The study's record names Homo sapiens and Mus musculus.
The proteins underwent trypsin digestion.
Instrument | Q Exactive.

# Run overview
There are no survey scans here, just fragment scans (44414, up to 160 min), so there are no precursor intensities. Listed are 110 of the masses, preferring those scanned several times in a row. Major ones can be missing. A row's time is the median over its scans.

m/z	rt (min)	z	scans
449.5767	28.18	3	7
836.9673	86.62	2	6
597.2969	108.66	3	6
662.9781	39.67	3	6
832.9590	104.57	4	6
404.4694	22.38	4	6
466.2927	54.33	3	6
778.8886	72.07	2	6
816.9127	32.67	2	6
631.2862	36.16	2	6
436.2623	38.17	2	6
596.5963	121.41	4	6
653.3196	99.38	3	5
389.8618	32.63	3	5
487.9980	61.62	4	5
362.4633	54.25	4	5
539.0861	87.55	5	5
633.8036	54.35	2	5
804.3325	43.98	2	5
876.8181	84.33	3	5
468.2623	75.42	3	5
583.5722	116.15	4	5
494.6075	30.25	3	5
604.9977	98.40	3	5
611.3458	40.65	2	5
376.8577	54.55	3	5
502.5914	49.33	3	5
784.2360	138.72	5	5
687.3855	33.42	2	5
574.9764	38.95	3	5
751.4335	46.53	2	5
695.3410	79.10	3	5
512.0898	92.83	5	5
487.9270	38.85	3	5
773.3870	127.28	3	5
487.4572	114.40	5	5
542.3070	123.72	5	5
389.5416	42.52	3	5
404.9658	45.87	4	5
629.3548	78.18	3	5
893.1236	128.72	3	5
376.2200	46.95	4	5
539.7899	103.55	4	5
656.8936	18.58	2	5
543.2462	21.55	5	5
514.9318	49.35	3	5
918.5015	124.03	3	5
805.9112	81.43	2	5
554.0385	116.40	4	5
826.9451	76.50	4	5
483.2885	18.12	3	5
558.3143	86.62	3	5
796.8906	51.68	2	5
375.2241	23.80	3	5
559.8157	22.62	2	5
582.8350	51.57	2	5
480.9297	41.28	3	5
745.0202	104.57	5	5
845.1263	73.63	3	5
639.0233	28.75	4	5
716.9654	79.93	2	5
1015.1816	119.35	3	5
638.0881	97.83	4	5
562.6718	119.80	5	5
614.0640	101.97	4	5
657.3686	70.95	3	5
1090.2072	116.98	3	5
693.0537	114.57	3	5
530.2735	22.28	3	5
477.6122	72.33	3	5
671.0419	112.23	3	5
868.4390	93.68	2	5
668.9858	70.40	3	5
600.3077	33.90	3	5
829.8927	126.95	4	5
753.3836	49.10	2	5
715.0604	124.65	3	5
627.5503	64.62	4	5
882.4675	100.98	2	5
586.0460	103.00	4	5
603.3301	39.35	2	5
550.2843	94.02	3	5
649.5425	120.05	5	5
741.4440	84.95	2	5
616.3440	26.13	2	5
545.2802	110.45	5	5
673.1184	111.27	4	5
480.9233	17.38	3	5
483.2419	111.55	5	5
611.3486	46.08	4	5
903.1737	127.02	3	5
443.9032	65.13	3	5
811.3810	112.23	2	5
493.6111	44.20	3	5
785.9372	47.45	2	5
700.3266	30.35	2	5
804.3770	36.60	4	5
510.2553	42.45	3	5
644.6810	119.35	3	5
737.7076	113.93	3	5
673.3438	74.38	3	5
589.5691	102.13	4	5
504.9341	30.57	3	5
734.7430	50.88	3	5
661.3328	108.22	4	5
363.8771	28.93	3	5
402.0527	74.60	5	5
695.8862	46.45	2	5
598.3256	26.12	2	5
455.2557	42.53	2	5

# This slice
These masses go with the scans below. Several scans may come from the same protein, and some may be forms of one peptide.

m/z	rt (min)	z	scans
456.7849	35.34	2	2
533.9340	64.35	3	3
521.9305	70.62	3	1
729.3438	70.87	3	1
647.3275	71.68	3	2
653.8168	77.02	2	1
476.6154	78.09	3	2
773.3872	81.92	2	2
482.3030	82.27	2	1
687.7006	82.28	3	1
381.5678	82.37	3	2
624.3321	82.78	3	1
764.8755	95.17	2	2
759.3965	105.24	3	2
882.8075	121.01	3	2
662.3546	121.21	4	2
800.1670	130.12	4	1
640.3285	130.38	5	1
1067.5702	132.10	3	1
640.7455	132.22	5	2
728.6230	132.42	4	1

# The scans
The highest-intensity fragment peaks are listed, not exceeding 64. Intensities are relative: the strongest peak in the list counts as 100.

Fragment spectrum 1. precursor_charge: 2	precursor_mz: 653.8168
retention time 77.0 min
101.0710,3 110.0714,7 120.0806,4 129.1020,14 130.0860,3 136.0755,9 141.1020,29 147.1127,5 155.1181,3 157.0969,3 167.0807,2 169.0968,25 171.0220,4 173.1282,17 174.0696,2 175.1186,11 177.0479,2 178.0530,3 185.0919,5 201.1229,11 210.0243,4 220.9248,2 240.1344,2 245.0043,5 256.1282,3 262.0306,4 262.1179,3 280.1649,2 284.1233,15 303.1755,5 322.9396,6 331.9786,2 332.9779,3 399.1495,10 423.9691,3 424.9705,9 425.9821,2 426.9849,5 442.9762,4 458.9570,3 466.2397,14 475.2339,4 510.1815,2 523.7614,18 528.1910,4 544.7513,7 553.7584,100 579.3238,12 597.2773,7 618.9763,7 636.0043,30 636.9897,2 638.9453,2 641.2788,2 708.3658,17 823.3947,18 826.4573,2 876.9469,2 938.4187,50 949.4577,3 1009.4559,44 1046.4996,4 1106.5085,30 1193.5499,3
Proposed sequence: LSPADDELYQR (0.99)
Source protein: NADH dehydrogenase [ubiquinone] 1 alpha subcomplex assembly factor 3 (NDUFAF3, Q9BU61)
Peak assignments: y9++ (553.76), y7 (938.42), y8 (1009.46), y9 (1106.51), int(PA-CO) (141.10), int(PA) (169.10), y6 (823.39), y5 (708.37), a2 (173.13), int(PAD) (284.12), y3 (466.24), y4 (579.32), y1 (175.12), b2 (201.12), int(PADD) (399.15), Imm-Y (136.08), y10++ (597.28), y9-H2O++ (544.75), y2 (303.18), int(SP) (185.09), int(PADDE) (528.19), int(SP-CO) (157.10), Imm-Q (101.07), int(SPA) (256.13), y10 (1193.55), b3-H2O (280.16), int(SP-H2O) (167.08), int(PADDEL) (641.28)

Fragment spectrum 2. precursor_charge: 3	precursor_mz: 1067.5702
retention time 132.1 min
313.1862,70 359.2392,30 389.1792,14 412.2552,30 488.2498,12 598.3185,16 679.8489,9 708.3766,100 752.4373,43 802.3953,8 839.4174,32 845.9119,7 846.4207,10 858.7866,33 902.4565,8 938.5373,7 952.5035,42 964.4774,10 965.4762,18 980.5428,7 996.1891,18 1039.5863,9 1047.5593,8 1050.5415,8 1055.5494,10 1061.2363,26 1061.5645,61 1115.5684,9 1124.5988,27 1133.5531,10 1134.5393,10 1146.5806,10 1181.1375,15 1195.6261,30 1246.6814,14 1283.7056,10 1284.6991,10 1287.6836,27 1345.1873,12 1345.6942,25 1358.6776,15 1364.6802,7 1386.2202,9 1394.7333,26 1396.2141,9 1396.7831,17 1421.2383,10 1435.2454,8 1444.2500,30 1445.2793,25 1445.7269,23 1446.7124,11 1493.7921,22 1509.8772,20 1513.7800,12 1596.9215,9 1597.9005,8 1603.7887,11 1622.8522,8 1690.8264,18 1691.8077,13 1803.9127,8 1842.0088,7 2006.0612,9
Proposed sequence: NVVVVDGVRTPFLLSGTSYKDLMPHDLAR at M+1 (0.99)
Source protein: Trifunctional enzyme subunit beta, mitochondrial (HADHB, P55084)
Peak assignments: y6 (708.38), b3 (313.19), prec-NH3+++ (1061.56), y8 (952.50), y7 (839.42), y26++ (1444.25), y3 (359.24), b4 (412.26), y10 (1195.63), y23++ (1287.68), b21++ (1124.60), prec-H2O+++ (1061.24), y25++ (1394.73), y24++ 13C (1345.69), y12 (1445.73), y27++ (1493.79), b14 (1509.88), y15 (1690.83), b13 (1396.78), y10++ (598.32), y11 (1358.68), b22++ (1181.14), b23++ (1246.68), y24++ (1345.19), int(KDLM) (488.25), y14 (1603.79), b12 13C (1284.70), y15++ 13C (846.42), b26++ (1421.24), b12 (1283.71), b10 (1039.59), y11++ (679.85), b15 (1596.92), y25-NH3++ (1386.22), y14++ (802.40), y26-H2O++ (1435.25), y16++ (902.46), y16 (1803.91), b9 (938.54), b18 (1842.01), y15++ (845.91)

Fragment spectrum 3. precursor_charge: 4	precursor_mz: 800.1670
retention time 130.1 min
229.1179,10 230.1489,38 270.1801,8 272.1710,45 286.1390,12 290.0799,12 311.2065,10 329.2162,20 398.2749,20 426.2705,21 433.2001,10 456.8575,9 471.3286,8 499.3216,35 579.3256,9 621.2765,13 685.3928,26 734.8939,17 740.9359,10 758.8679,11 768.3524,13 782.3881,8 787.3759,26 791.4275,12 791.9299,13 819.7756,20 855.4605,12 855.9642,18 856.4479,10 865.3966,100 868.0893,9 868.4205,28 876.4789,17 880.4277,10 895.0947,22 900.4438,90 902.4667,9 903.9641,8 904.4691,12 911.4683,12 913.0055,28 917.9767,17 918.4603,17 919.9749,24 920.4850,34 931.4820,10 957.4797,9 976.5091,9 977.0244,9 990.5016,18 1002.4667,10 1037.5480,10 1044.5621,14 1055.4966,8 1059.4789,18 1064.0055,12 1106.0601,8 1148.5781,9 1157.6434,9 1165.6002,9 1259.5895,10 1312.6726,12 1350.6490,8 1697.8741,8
Proposed sequence: TKVGLPPLEKFNNWGGSLSLGHPFGATGC[Carbamidomethyl]R (0.90)
Source protein: Trifunctional enzyme subunit beta, mitochondrial (HADHB, P55084)
Peak assignments: y8 (865.40), y25+++ (900.44), b2 (230.15), b5 (499.32), y16++ (787.38), int(KVGL) (398.27), b3 (329.22), y10 (1059.48), y6 (621.28), y7 (768.35), b17-H2O++ (904.47), y15++ (758.87), y8++ (433.20), y9 (1002.47), y12 (1259.59), y17++ (880.43), b3-H2O (311.21), b26+++ (902.47), y24+++ (868.09), a5 (471.33), int(VGL) (270.18)

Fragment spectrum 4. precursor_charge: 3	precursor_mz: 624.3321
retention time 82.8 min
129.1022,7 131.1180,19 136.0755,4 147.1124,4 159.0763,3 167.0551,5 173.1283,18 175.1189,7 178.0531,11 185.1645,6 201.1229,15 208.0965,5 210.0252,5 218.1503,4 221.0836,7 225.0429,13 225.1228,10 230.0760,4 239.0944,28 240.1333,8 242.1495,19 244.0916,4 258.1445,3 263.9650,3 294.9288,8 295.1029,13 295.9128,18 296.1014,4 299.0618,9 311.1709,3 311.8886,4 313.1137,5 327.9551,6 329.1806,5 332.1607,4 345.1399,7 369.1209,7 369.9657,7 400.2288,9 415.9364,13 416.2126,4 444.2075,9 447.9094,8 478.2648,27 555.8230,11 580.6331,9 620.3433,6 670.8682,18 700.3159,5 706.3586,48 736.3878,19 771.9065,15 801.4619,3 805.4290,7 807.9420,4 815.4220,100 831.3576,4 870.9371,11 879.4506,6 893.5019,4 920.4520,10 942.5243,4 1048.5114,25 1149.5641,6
Proposed sequence: LQSAMTEGGVVLREPQR (0.99)
Source protein: Large ribosomal subunit protein uL18m (MRPL18, Q9H0U6)
Peak assignments: y15++ (815.42), b2 (242.15), b14++ (736.39), y12++ (670.87), y14++ (771.91), y16-NH3++ (870.94), y10++ (555.82), b2-NH3 (225.12), y3 (400.23), int(TEGG) (345.14), y1 (175.12), y11++ (620.34), y16++ (879.45), b3 (329.18), int(EGG) (244.09), b3-H2O (311.17)
Probable co-eluting peptide: VTGADVPMPYAK (2+), giving y1 (147.11), b2 (201.12), y2 (218.15), b3 (258.14), b5 (444.21), y4 (478.26), y6 (706.36), y7 (805.43), y8 (920.45), y10 (1048.51), y11 (1149.56)

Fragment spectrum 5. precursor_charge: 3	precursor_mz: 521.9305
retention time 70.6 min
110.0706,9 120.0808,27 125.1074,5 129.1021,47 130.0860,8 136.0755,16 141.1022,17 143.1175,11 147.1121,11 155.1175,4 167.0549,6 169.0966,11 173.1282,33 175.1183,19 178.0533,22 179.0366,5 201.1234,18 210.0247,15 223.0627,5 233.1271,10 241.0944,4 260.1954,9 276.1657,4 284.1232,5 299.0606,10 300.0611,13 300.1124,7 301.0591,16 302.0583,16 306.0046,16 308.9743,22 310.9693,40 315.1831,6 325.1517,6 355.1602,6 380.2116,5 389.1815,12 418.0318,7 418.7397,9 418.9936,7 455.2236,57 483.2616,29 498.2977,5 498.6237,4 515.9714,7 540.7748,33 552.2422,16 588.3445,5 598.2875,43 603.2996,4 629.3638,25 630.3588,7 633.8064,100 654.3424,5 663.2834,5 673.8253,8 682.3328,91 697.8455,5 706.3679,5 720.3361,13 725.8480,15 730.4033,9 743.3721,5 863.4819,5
Relative to scan 1, this peptide measures about 257.15 Da heavier. The peaks in common include that scan's b2 and y1. Shifted by that mass, divided by the ion's charge: scan 1's y9++ to 682.33 (y11++ here), y10++ to 725.85 (y12++ here).
Proposed sequence: LSPADDELYQRTR (0.99)
Source protein: NADH dehydrogenase [ubiquinone] 1 alpha subcomplex assembly factor 3 (NDUFAF3, Q9BU61)
Peak assignments: y10++ (633.81), y11++ (682.33), y11+++ (455.22), y9++ (598.29), y8++ (540.77), a2 (173.13), y7++ (483.26), y1 (175.12), b2 (201.12), int(PA-CO) (141.10), Imm-Y (136.08), y12++ (725.85), int(PA) (169.10), y6++ (418.74), y11-NH3++ (673.83), y5-NH3 (706.37), int(PAD) (284.12), y2 (276.17)

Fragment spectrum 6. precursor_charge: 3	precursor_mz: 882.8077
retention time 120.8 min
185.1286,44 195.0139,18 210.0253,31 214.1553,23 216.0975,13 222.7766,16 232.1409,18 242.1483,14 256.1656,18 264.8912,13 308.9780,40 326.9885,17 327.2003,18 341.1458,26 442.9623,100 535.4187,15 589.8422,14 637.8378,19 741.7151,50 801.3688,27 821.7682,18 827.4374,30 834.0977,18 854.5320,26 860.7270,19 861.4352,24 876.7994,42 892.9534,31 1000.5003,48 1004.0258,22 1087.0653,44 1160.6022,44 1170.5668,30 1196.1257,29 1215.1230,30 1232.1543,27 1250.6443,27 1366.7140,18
Proposed sequence: LAAAFAVSRLEQDEYALRSHSLAK (0.90)
Source protein: Trifunctional enzyme subunit beta, mitochondrial (HADHB, P55084)
Peak assignments: y19++ (1087.07), b2 (185.13), y20++ (1160.60), prec-H2O+++ (876.80), b22++ (1215.12), y21++ (1196.13), b23++ (1250.64), y11++ (637.84), b4 (327.20), b3 (256.17)

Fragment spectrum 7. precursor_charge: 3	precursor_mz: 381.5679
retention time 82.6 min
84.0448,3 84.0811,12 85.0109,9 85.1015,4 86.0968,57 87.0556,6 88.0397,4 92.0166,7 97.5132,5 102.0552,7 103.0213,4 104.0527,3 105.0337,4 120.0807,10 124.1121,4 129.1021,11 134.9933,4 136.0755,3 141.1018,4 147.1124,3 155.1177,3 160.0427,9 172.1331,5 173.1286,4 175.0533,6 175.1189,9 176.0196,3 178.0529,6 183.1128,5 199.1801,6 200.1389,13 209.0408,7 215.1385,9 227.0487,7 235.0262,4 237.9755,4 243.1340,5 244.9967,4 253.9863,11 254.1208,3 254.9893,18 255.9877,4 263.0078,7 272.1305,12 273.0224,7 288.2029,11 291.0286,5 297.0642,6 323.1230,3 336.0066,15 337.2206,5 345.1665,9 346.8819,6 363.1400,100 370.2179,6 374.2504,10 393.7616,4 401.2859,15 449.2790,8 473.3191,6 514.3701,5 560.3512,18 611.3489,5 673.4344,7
Proposed sequence: NLELLSVARK (0.99)
Source protein: Large ribosomal subunit protein uL18m (MRPL18, Q9H0U6)
Peak assignments: Imm-L/I (86.10), y5 (560.35), a2 (200.14), Imm-K-NH3 (84.08), y1-H2O (129.10), y3 (374.25), y8-H2O++ (449.28), Imm-E (102.06), y6 (673.43), a1 (87.06), y4 (473.32), y6++ (337.22), y7++ (393.76), Imm-E-H2O (84.04), y1 (147.11)

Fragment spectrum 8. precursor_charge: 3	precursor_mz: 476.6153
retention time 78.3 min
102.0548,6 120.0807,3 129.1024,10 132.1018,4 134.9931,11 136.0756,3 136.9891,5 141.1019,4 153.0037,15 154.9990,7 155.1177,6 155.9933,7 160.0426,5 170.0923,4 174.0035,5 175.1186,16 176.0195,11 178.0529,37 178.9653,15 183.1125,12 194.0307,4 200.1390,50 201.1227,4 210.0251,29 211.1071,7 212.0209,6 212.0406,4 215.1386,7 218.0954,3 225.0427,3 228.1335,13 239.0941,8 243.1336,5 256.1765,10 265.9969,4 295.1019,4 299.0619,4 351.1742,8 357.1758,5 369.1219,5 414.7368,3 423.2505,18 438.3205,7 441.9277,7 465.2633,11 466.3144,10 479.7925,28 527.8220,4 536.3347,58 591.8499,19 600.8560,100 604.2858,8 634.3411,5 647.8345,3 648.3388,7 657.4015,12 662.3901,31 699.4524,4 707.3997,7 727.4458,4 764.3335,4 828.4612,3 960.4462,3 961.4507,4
Proposed sequence: NLELLSVARKER (0.99)
Source protein: Large ribosomal subunit protein uL18m (MRPL18, Q9H0U6)
Peak assignments: y10++ (600.86), y9++ (536.33), a2 (200.14), y8++ (479.79), y10-H2O++ (591.85), y7++ (423.25), y1 (175.12), b2 (228.13), int(LS-H2O) (183.11), y11++ (657.40), int(LE-CO) (215.14), b2-NH3 (211.11), Imm-E (102.05), int(LE) (243.13), b3 (357.18), y9-NH3++ (527.82), int(LS) (201.12), y7-NH3++ (414.74), y7-NH3 (828.46)

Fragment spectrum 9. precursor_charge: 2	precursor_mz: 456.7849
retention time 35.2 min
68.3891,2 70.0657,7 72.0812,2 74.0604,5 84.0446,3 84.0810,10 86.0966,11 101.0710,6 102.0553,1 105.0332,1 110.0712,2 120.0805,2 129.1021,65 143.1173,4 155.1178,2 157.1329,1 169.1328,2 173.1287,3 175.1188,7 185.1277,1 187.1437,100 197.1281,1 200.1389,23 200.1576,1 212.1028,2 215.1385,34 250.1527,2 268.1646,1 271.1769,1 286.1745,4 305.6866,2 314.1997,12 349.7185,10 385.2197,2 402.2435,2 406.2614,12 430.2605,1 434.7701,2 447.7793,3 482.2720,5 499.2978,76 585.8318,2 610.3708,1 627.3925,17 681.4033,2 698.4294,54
Proposed sequence: TLAKPNIR (0.99)
Source protein: Trifunctional enzyme subunit beta, mitochondrial (HADHB, P55084)
Peak assignments: a2 (187.14), y4 (499.30), y6 (698.43), b2 (215.14), int(AK) (200.14), y5 (627.39), y5++ (314.20), y7++ (406.26), Imm-L/I (86.10), y6++ (349.72), Imm-K-NH3 (84.08), y1 (175.12), Imm-P (70.07), y4-NH3 (482.27), a1 (74.06), b3 (286.17), prec-H2O++ (447.78), y5-NH3++ (305.69), y4++ (250.15), int(PN) (212.10), y6-NH3 (681.40), y3-NH3 (385.22), y3 (402.24), b2-H2O (197.13), int(LA) (185.13), int(LA-CO) (157.13), y5-NH3 (610.37), b3-H2O (268.16), y2-NH3 (271.18)

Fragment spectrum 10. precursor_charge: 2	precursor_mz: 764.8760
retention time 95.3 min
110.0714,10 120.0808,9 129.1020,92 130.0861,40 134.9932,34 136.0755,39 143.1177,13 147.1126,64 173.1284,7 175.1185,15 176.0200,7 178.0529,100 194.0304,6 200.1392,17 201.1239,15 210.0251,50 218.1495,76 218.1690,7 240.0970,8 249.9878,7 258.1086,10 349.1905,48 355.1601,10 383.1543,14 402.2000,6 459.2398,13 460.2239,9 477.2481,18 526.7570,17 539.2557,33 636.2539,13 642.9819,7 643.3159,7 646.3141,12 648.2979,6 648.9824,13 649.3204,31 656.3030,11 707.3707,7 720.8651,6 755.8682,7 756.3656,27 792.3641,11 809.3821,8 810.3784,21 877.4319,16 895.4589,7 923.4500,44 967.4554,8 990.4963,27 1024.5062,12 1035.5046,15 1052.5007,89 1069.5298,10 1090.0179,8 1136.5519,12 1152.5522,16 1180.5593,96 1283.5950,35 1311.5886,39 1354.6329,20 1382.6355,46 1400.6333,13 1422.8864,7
Proposed sequence: DN[Ammonia-loss]GIRPSSLEQMAK (0.70)
Source protein: Trifunctional enzyme subunit beta, mitochondrial (HADHB, P55084), if the peptide is right
Peak assignments: b11 (1180.56), y1-H2O (129.10), b10 (1052.50), y2 (218.15), y1 (147.11), y3 (349.19), b13 (1382.64), b9 (923.45), y1-NH3 (130.09), b12 (1311.59), b5 (539.26), prec-NH3++ (756.37), y9 (990.50), b8 (810.38), a13 (1354.63), y4 (477.25), b10++ (526.76), y2-H2O (200.14), y2-NH3 (201.12), b4 (383.15), y4-H2O (459.24), a10 (1024.51), b12++ (656.30), b8-H2O (792.36), a4 (355.16), int(EQ) (258.11), y4-NH3 (460.22), int(EQ-H2O) (240.10), prec-H2O++ (755.87), a9 (895.46)

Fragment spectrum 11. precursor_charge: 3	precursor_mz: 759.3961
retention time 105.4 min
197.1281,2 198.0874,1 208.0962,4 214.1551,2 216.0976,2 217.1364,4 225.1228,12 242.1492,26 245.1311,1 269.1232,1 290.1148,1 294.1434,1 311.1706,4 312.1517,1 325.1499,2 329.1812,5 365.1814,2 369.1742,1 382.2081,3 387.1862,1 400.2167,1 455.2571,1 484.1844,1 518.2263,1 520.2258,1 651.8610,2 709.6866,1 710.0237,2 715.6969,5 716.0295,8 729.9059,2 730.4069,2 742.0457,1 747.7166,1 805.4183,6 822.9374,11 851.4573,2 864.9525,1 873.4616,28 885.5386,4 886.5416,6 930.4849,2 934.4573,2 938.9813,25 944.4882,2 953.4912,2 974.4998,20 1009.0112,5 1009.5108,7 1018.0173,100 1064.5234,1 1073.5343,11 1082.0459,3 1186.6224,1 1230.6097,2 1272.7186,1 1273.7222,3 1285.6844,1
Compared with scan 4, this peptide measures about 405.19 Da heavier. The peaks in common include scan 4's b2 and b3. Shifted by that mass, divided by the ion's charge: that scan's y3 to 805.42 (y6 here), y11++ to 822.94 (y14++ here), y12++ to 873.46 (y15++ here), y14++ to 974.50 (y17++ here), y15++ to 1018.02 (y18++ here).
Proposed sequence: LQSAMTEGGVVLREPQRIYE (0.99)
Source protein: Large ribosomal subunit protein uL18m (MRPL18, Q9H0U6)
Peak assignments: y18++ (1018.02), y15++ (873.46), b2 (242.15), y16++ (938.98), y17++ (974.50), b2-NH3 (225.12), y14++ (822.94), b11 (1073.53), y18-NH3++ (1009.51), y6 (805.42), b3 (329.18), y18-H2O++ (1009.01), b3-H2O (311.17), b4-H2O (382.21), y19++ (1082.05), int(QS) (216.10), y12++ 13C (730.41), y12++ (729.91), a2 (214.16), y7 (934.46), y10++ (651.86), int(QS-H2O) (198.09), b3-NH3 (312.15), y10-NH3 (1285.68), b12 (1186.62), y15-NH3++ (864.95), int(SAM) (290.11), b4 (400.22)

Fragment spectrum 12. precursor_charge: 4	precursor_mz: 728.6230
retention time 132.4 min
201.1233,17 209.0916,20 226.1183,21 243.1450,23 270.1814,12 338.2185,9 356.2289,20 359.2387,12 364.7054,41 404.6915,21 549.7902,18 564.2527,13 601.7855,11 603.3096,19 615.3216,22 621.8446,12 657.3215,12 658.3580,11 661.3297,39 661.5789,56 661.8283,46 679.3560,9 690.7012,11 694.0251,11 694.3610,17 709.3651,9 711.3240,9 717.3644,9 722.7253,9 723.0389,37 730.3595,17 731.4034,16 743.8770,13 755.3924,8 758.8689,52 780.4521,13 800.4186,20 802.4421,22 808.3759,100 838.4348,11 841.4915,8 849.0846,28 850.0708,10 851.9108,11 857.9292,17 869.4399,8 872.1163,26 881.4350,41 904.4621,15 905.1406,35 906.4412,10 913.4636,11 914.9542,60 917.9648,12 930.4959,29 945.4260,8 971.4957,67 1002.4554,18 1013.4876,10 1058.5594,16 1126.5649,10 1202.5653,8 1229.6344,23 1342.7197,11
Proposed sequence: VGLPPLEKFNNWGGSLSLGHPFGATGCR (0.90)
Source protein: Trifunctional enzyme subunit beta, mitochondrial (HADHB, P55084)
Peak assignments: y8 (808.38), y25++++ 13C (661.58), y16++ (758.87), y25++++ 13C2 (661.83), y25+++ (881.44), y25++++ (661.33), y24+++ (849.08), b24-H2O++ (1229.63), y8++ (404.69), y10 (1002.46), y15++ (730.36), y6 (564.25), b3 (270.18), y17++ (851.91), y12++ (601.79), y7 (711.32), y12 (1202.57), y9 (945.43), b14++ (755.39)

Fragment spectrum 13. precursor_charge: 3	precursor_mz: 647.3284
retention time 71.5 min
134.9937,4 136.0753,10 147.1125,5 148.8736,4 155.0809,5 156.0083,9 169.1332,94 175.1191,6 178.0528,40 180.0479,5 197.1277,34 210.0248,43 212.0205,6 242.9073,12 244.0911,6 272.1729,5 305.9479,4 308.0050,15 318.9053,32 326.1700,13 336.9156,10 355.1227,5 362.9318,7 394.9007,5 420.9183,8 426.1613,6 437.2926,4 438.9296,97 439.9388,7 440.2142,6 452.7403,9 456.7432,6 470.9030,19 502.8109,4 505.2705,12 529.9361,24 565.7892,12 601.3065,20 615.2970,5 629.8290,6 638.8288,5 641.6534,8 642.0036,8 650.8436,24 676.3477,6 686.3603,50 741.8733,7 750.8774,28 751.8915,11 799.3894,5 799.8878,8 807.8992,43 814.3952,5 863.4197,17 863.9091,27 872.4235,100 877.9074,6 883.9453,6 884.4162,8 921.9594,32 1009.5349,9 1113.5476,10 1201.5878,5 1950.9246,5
Proposed sequence: PVENEAVAPEFTNRNPR (0.99)
Source protein: Large ribosomal subunit protein uL18m (MRPL18, Q9H0U6)
Peak assignments: y15++ (872.42), a2 (169.13), y12++ (686.36), y14++ (807.90), b2 (197.13), y16++ (921.96), y13++ (750.88), y15-NH3++ (863.91), y11++ (650.84), y10++ (601.31), y15-H2O++ (863.42), b3 (326.17), y9++ (565.79), y9-NH3 (1113.55), y7++ (452.74), prec-NH3+++ (641.65), y14-NH3++ 13C (799.89), y13-H2O++ (741.87), y1 (175.12), int(EN) (244.09), b4 (440.21), y14-NH3++ (799.39), y2 (272.17)

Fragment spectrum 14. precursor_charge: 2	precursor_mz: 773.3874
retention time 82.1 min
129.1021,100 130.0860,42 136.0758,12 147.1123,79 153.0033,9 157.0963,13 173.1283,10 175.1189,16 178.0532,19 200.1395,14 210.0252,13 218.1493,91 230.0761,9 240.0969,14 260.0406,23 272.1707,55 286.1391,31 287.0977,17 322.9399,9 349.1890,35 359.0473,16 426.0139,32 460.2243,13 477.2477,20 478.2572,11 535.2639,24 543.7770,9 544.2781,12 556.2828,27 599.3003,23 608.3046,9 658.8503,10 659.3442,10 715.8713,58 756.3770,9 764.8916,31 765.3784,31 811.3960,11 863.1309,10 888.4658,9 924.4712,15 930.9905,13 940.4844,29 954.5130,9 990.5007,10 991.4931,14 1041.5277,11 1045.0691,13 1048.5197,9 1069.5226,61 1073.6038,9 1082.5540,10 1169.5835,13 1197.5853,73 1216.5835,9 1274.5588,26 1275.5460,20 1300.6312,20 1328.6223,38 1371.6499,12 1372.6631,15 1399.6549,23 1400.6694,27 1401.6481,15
Proposed sequence: DNGIRPSSLEQMAK (0.99)
Source protein: Trifunctional enzyme subunit beta, mitochondrial (HADHB, P55084)
Peak assignments: y1-H2O (129.10), y2 (218.15), y1 (147.11), b11 (1197.59), b10 (1069.52), y13++ (715.87), y1-NH3 (130.09), b12 (1328.62), y3 (349.19), b9 (940.48), b5 (556.28), b13 13C (1400.67), b10++ (535.26), b11++ (599.30), b13 (1399.65), a12 (1300.63), y4 (477.25), b3 (287.10), y2-H2O (200.14), y4-NH3 (460.22), a11 (1169.58), a10 (1041.53), y12++ (658.85), b2 (230.08)

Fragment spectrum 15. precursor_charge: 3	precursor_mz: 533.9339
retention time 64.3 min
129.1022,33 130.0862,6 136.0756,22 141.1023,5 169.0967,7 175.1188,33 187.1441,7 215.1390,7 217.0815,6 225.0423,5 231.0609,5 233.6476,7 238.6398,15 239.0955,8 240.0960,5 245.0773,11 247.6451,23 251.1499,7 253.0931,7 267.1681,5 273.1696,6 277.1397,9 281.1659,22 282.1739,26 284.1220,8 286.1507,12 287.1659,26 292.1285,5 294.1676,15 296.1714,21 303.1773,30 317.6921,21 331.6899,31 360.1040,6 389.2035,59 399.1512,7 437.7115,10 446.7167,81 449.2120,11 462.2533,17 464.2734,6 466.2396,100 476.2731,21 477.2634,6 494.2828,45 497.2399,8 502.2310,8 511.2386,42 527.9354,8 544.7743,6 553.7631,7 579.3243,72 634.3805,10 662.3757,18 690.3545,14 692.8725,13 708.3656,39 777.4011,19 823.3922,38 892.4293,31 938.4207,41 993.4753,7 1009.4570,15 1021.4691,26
Against scan 1, the neutral mass is about 293.16 Da heavier. Shared peaks include that scan's y2, y3, y4, y5, y6, y7, y8 and y9++. Shifted by that mass: scan 1's b2 to 494.28 (b4 here).
Proposed sequence: HRLSPADDELYQR (0.99)
Source protein: NADH dehydrogenase [ubiquinone] 1 alpha subcomplex assembly factor 3 (NDUFAF3, Q9BU61)
Peak assignments: y3 (466.24), b8++ (446.72), y4 (579.32), b7++ (389.20), b4 (494.28), b9++ (511.24), y7 (938.42), y5 (708.37), y6 (823.39), y1 (175.12), b8 (892.43), b6++ (331.69), y2 (303.18), b9 (1021.47), b5-H2O++ (287.17), b4++ (247.65), Imm-Y (136.08), b5++ (296.17), b4-H2O (476.27), b7 (777.40), b6 (662.38), b4-H2O++ (238.64), b2 (294.17), y8 (1009.46), y5-H2O (690.35), y2-NH3 (286.15), int(DE) (245.08), y3-NH3 (449.21), b8-H2O++ (437.71), a6 (634.38), b2-NH3 (277.14), b9-H2O++ (502.23), int(PAD) (284.12), prec-H2O+++ (527.94), int(PADD) (399.15), a9 (993.48), y9++ (553.76), int(PA) (169.10), int(DDE) (360.10), int(DE-CO) (217.08), int(YQ) (292.13), int(DD) (231.06), int(PA-CO) (141.10)

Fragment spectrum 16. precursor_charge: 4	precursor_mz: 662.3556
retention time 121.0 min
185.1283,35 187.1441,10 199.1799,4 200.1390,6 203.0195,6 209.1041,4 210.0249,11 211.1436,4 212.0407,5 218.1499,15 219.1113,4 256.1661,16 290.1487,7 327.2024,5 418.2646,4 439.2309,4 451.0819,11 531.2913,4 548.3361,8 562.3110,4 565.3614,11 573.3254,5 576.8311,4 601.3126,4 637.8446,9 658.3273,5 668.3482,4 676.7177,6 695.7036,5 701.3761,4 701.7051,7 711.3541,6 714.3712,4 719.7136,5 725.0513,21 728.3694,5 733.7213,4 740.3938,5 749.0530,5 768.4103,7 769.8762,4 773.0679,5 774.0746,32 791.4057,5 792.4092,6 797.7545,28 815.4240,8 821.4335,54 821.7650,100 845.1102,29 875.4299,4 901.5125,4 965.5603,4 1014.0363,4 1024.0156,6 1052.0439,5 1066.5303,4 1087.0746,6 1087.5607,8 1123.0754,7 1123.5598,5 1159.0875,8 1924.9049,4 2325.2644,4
The same neutral mass as scan 6, in a different charge state and at about the same time. Shared peaks include that scan's b2, b3, b4, y11++ and y19++.
Proposed sequence: LAAAFAVSRLEQDEYALRSHSLAK (0.90)
Source protein: Trifunctional enzyme subunit beta, mitochondrial (HADHB, P55084)
Peak assignments: y22+++ 13C (821.77), y22+++ (821.43), b2 (185.13), y20+++ (774.07), y23+++ (845.11), y21+++ (797.75), y19+++ (725.05), b3 (256.17), y2 (218.15), y11++ (637.84), y18+++ 13C (701.71), int(AAF) (290.15), y19++ (1087.07), y2-H2O (200.14), b4 (327.20), y10++ (573.33), y18+++ (701.38), y4 (418.26), y17+++ (668.35), y9-NH3 (965.56), int(AF) (219.11)

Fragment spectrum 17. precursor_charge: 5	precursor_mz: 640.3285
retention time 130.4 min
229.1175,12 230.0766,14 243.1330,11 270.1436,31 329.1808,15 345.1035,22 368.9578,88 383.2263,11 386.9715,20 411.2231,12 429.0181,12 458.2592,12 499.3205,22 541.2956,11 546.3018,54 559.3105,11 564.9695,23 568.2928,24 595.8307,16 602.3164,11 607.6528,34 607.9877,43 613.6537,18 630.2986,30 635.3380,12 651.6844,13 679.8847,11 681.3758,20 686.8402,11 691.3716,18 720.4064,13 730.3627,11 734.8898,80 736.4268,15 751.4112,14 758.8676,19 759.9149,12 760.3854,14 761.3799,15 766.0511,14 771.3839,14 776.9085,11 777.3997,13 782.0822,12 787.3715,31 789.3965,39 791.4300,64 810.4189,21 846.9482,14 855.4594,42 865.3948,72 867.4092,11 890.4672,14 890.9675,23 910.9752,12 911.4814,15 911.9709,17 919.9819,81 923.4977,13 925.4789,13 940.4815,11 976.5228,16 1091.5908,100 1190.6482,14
Same neutral mass as scan 3, at another charge and at about the same time. The peaks in common include that scan's b5, y8, y15++ and y16++.
Proposed sequence: TKVGLPPLEKFNNWGGSLSLGHPFGATGC[Carbamidomethyl]R (0.60)
Source protein: Trifunctional enzyme subunit beta, mitochondrial (HADHB, P55084), if the peptide is right
Peak assignments: y8 (865.39), y16++ (787.37), y12++ (630.30), b5 (499.32), y15++ (758.87), y13++ (686.84), y14++ (730.36)

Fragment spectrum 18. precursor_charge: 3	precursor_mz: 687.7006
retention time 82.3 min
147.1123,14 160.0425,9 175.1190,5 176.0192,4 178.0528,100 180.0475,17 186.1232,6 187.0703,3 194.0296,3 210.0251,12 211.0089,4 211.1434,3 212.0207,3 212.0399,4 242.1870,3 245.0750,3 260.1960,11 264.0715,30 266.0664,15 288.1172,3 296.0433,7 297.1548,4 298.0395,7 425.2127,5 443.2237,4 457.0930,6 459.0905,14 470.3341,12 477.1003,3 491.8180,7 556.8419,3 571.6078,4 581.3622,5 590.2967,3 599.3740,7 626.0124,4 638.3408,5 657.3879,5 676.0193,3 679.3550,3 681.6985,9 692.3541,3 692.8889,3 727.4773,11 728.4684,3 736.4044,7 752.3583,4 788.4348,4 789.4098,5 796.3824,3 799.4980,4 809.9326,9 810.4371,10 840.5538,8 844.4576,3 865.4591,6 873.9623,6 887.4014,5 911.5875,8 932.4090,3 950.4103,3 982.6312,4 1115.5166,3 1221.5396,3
Proposed sequence: EGKQFSSADEAALKEPIIK (0.99)
Source protein: Methylcrotonoyl-CoA carboxylase beta chain, mitochondrial (MCCC2, Q9HCC0)
Peak assignments: y1 (147.11), y4 (470.33), y6 (727.48), y2 (260.20), y15++ 13C (810.44), prec-H2O+++ (681.70), y15++ (809.93), y7 (840.55), y8 (911.59), y14++ (736.40), y9++ (491.82), y5 (599.37), y16-NH3++ (865.46), y16++ (873.96), y5-H2O (581.36), b4-H2O (425.21), b4 (443.22), y9 (982.63), b3-H2O (297.15), b9-H2O (932.41), y2-H2O (242.19), b12 (1221.54), b15++ (796.38), y13++ (692.89), b9 (950.41), b2 (187.07), b5 (590.30)

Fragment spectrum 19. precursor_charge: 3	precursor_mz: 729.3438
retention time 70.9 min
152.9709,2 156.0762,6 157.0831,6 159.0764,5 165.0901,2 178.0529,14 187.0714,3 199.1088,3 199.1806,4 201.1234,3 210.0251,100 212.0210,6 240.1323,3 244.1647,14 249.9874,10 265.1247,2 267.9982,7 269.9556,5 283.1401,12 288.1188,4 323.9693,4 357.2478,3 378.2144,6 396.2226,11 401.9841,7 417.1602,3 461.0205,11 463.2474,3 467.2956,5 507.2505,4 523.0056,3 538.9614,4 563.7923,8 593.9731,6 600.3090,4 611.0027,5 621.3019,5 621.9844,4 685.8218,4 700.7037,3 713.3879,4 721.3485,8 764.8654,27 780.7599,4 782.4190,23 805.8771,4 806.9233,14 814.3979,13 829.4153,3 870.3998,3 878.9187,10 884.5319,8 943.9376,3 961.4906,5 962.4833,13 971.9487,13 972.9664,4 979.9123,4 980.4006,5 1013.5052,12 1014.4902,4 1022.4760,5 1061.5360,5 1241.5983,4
Proposed sequence: AATGEEVSAEDLGGADLHC[Carbamidomethyl]RK (0.99)
Source protein: Methylcrotonoyl-CoA carboxylase beta chain, mitochondrial (MCCC2, Q9HCC0)
Peak assignments: y14++ (764.87), y18++ (971.95), y15++ (814.40), y9 (1013.51), b4-H2O (283.14), y16++ (878.92), y10++ (563.79), y13++ (721.35), y11++ (621.30), y19++ (1022.48), int(TGE) (288.12), y12++ (685.82), y5 (713.39), y4 (600.31), y9++ (507.25), y11 (1241.60), y15-NH3++ (805.88), y3 (463.25), int(TGEE) (417.16), y16-NH3++ (870.40)

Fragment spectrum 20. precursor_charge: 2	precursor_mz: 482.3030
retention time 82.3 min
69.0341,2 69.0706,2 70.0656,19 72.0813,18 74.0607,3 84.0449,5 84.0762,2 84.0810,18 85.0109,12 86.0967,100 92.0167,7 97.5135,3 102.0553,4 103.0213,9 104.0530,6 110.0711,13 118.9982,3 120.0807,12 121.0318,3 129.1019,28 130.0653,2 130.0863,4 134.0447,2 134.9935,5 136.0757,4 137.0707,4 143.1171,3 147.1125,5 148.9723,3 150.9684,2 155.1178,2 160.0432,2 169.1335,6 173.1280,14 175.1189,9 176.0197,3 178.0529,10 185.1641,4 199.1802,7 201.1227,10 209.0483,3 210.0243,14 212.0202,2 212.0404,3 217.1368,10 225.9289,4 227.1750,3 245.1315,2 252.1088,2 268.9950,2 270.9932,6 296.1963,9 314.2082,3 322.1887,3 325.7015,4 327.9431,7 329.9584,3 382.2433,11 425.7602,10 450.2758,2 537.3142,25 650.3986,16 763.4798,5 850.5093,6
Proposed sequence: LSLISKFR (0.75); LSLLSKFR (0.25)
Source protein: Trifunctional enzyme subunit beta, mitochondrial (HADHB, P55084) (or a close relative)
Peak assignments (first sequence): Imm-L/I (86.10), y4 (537.31), Imm-K-NH3 (84.08), y5 (650.40), a2 (173.13), Imm-F (120.08), y6++ (382.24), b2 (201.12), y7++ (425.76), b3-H2O (296.20), y1 (175.12), int(LI-CO) (199.18), y7 (850.51), y6 (763.48), y5++ (325.70), b3 (314.21), int(LI) (227.18), y2 (322.19), y3 (450.28)

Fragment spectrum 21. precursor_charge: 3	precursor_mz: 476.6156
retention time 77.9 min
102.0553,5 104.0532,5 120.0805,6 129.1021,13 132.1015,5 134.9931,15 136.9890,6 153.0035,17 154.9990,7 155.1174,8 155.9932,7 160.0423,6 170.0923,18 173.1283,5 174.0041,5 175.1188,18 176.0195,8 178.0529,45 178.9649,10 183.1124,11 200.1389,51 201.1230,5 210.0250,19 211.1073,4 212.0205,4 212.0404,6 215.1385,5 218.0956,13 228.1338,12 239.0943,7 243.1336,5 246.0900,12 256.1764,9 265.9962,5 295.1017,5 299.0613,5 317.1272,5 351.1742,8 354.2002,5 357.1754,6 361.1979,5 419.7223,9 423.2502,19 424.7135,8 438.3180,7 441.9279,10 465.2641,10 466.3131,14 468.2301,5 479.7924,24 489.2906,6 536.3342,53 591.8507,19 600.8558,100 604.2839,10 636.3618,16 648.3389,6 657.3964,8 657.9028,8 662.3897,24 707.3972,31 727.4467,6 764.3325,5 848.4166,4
The same precursor as scan 8 and at about the same time. Recurring here: scan 8's b2, b3, y1, y7++, y8++, y9++, y10++ and y11++.
Proposed sequence: NLELLSVARKER (0.99)
Source protein: Large ribosomal subunit protein uL18m (MRPL18, Q9H0U6)
Peak assignments: y10++ (600.86), y9++ (536.33), a2 (200.14), y8++ (479.79), y10-H2O++ (591.85), y7++ (423.25), y1 (175.12), b2 (228.13), y11++ 13C (657.90), y11++ (657.40), b3 (357.18), Imm-E (102.06), b2-NH3 (211.11)
Probable co-eluting peptide: NMAFKWR (2+), giving b2 (246.09), b3 (317.13), y2 (361.20), y3 (489.29), y4 (636.36), y5 (707.40)

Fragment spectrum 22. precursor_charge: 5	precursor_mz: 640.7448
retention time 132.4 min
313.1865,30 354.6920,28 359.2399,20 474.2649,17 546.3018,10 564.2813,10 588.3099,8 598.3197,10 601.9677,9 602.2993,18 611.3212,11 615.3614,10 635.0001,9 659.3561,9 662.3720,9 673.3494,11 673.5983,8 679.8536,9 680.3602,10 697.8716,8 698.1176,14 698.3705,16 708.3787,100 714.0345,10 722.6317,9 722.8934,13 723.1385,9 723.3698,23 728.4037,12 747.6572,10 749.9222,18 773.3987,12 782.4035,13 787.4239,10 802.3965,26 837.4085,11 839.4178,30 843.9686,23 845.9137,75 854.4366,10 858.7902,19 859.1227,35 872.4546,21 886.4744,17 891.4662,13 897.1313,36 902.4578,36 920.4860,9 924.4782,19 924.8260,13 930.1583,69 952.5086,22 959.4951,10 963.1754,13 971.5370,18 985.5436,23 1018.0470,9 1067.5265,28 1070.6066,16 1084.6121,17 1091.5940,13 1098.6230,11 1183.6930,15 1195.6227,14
Proposed sequence: NVVVVDGVRTPFLLSGTSYKDLMPHDLAR (0.99)
Source protein: Trifunctional enzyme subunit beta, mitochondrial (HADHB, P55084)
Peak assignments: y6 (708.38), y15++ (845.91), y25+++ (930.16), y24+++ (897.13), y16++ (902.46), y23+++ 13C (859.12), y7 (839.42), b3 (313.19), y6++ (354.69), y9 (1067.53), y14++ (802.40), y12++ (723.37), y8 (952.51), y3 (359.24), y23+++ (858.79), y16+++ 13C (602.30), y4 (474.26), y10 (1195.62), y26+++ (963.18), y5 (611.32), y15-NH3++ (837.41), y15+++ (564.28), y10++ (598.32), y11++ 13C (680.36), y16+++ (601.97), y11++ (679.85)

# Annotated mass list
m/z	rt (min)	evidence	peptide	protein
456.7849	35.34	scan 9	TLAKPNIR	HADHB
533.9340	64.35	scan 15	HRLSPADDELYQR	NDUFAF3
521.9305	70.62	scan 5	LSPADDELYQRTR	NDUFAF3
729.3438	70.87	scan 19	AATGEEVSAEDLGGADLHC[Carbamidomethyl]RK	MCCC2
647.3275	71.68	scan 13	PVENEAVAPEFTNRNPR	MRPL18
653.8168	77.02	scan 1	LSPADDELYQR	NDUFAF3
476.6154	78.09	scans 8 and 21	NLELLSVARKER	MRPL18
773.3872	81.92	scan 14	DNGIRPSSLEQMAK	HADHB
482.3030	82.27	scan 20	LSLISKFR (I or L uncertain)	HADHB (or a close relative)
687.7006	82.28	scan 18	EGKQFSSADEAALKEPIIK	MCCC2
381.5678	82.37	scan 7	NLELLSVARK	MRPL18
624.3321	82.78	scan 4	LQSAMTEGGVVLREPQR	MRPL18
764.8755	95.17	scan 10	DN[Ammonia-loss]GIRPSSLEQMAK (uncertain)	HADHB, if the peptide is right
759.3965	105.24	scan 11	LQSAMTEGGVVLREPQRIYE	MRPL18
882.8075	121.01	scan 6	LAAAFAVSRLEQDEYALRSHSLAK	HADHB
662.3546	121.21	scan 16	LAAAFAVSRLEQDEYALRSHSLAK	HADHB
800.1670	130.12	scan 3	TKVGLPPLEKFNNWGGSLSLGHPFGATGC[Carbamidomethyl]R	HADHB
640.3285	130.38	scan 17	TKVGLPPLEKFNNWGGSLSLGHPFGATGC[Carbamidomethyl]R (uncertain)	HADHB, if the peptide is right
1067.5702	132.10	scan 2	NVVVVDGVRTPFLLSGTSYKDLMPHDLAR at M+1	HADHB
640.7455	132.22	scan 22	NVVVVDGVRTPFLLSGTSYKDLMPHDLAR	HADHB
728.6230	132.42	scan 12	VGLPPLEKFNNWGGSLSLGHPFGATGCR	HADHB

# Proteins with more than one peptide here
- Scans 1, 5 and 15: 3 peptides of NADH dehydrogenase [ubiquinone] 1 alpha subcomplex assembly factor 3 (NDUFAF3, Q9BU61). These scans cover residues 32-46 of its 184 residues.
- Scans 2, 3, 6, 9, 12, 14, 16, 20 and 22: 7 peptides of Trifunctional enzyme subunit beta, mitochondrial (HADHB, P55084). These scans cover residues 45-81, 196-203, 230-253, 278-291 and 407-436 of its 474 residues. 1 of the peptides could also come from a close relative. Scans 10 and 17 may belong here too.
- Scans 4, 7, 8, 11, 13 and 21: 5 peptides of Large ribosomal subunit protein uL18m (MRPL18, Q9H0U6). These scans cover residues 38-66 and 161-180 of its 180 residues.
- Scans 18 and 19: 2 peptides of Methylcrotonoyl-CoA carboxylase beta chain, mitochondrial (MCCC2, Q9HCC0). These scans cover residues 249-269 and 493-511 of its 563 residues.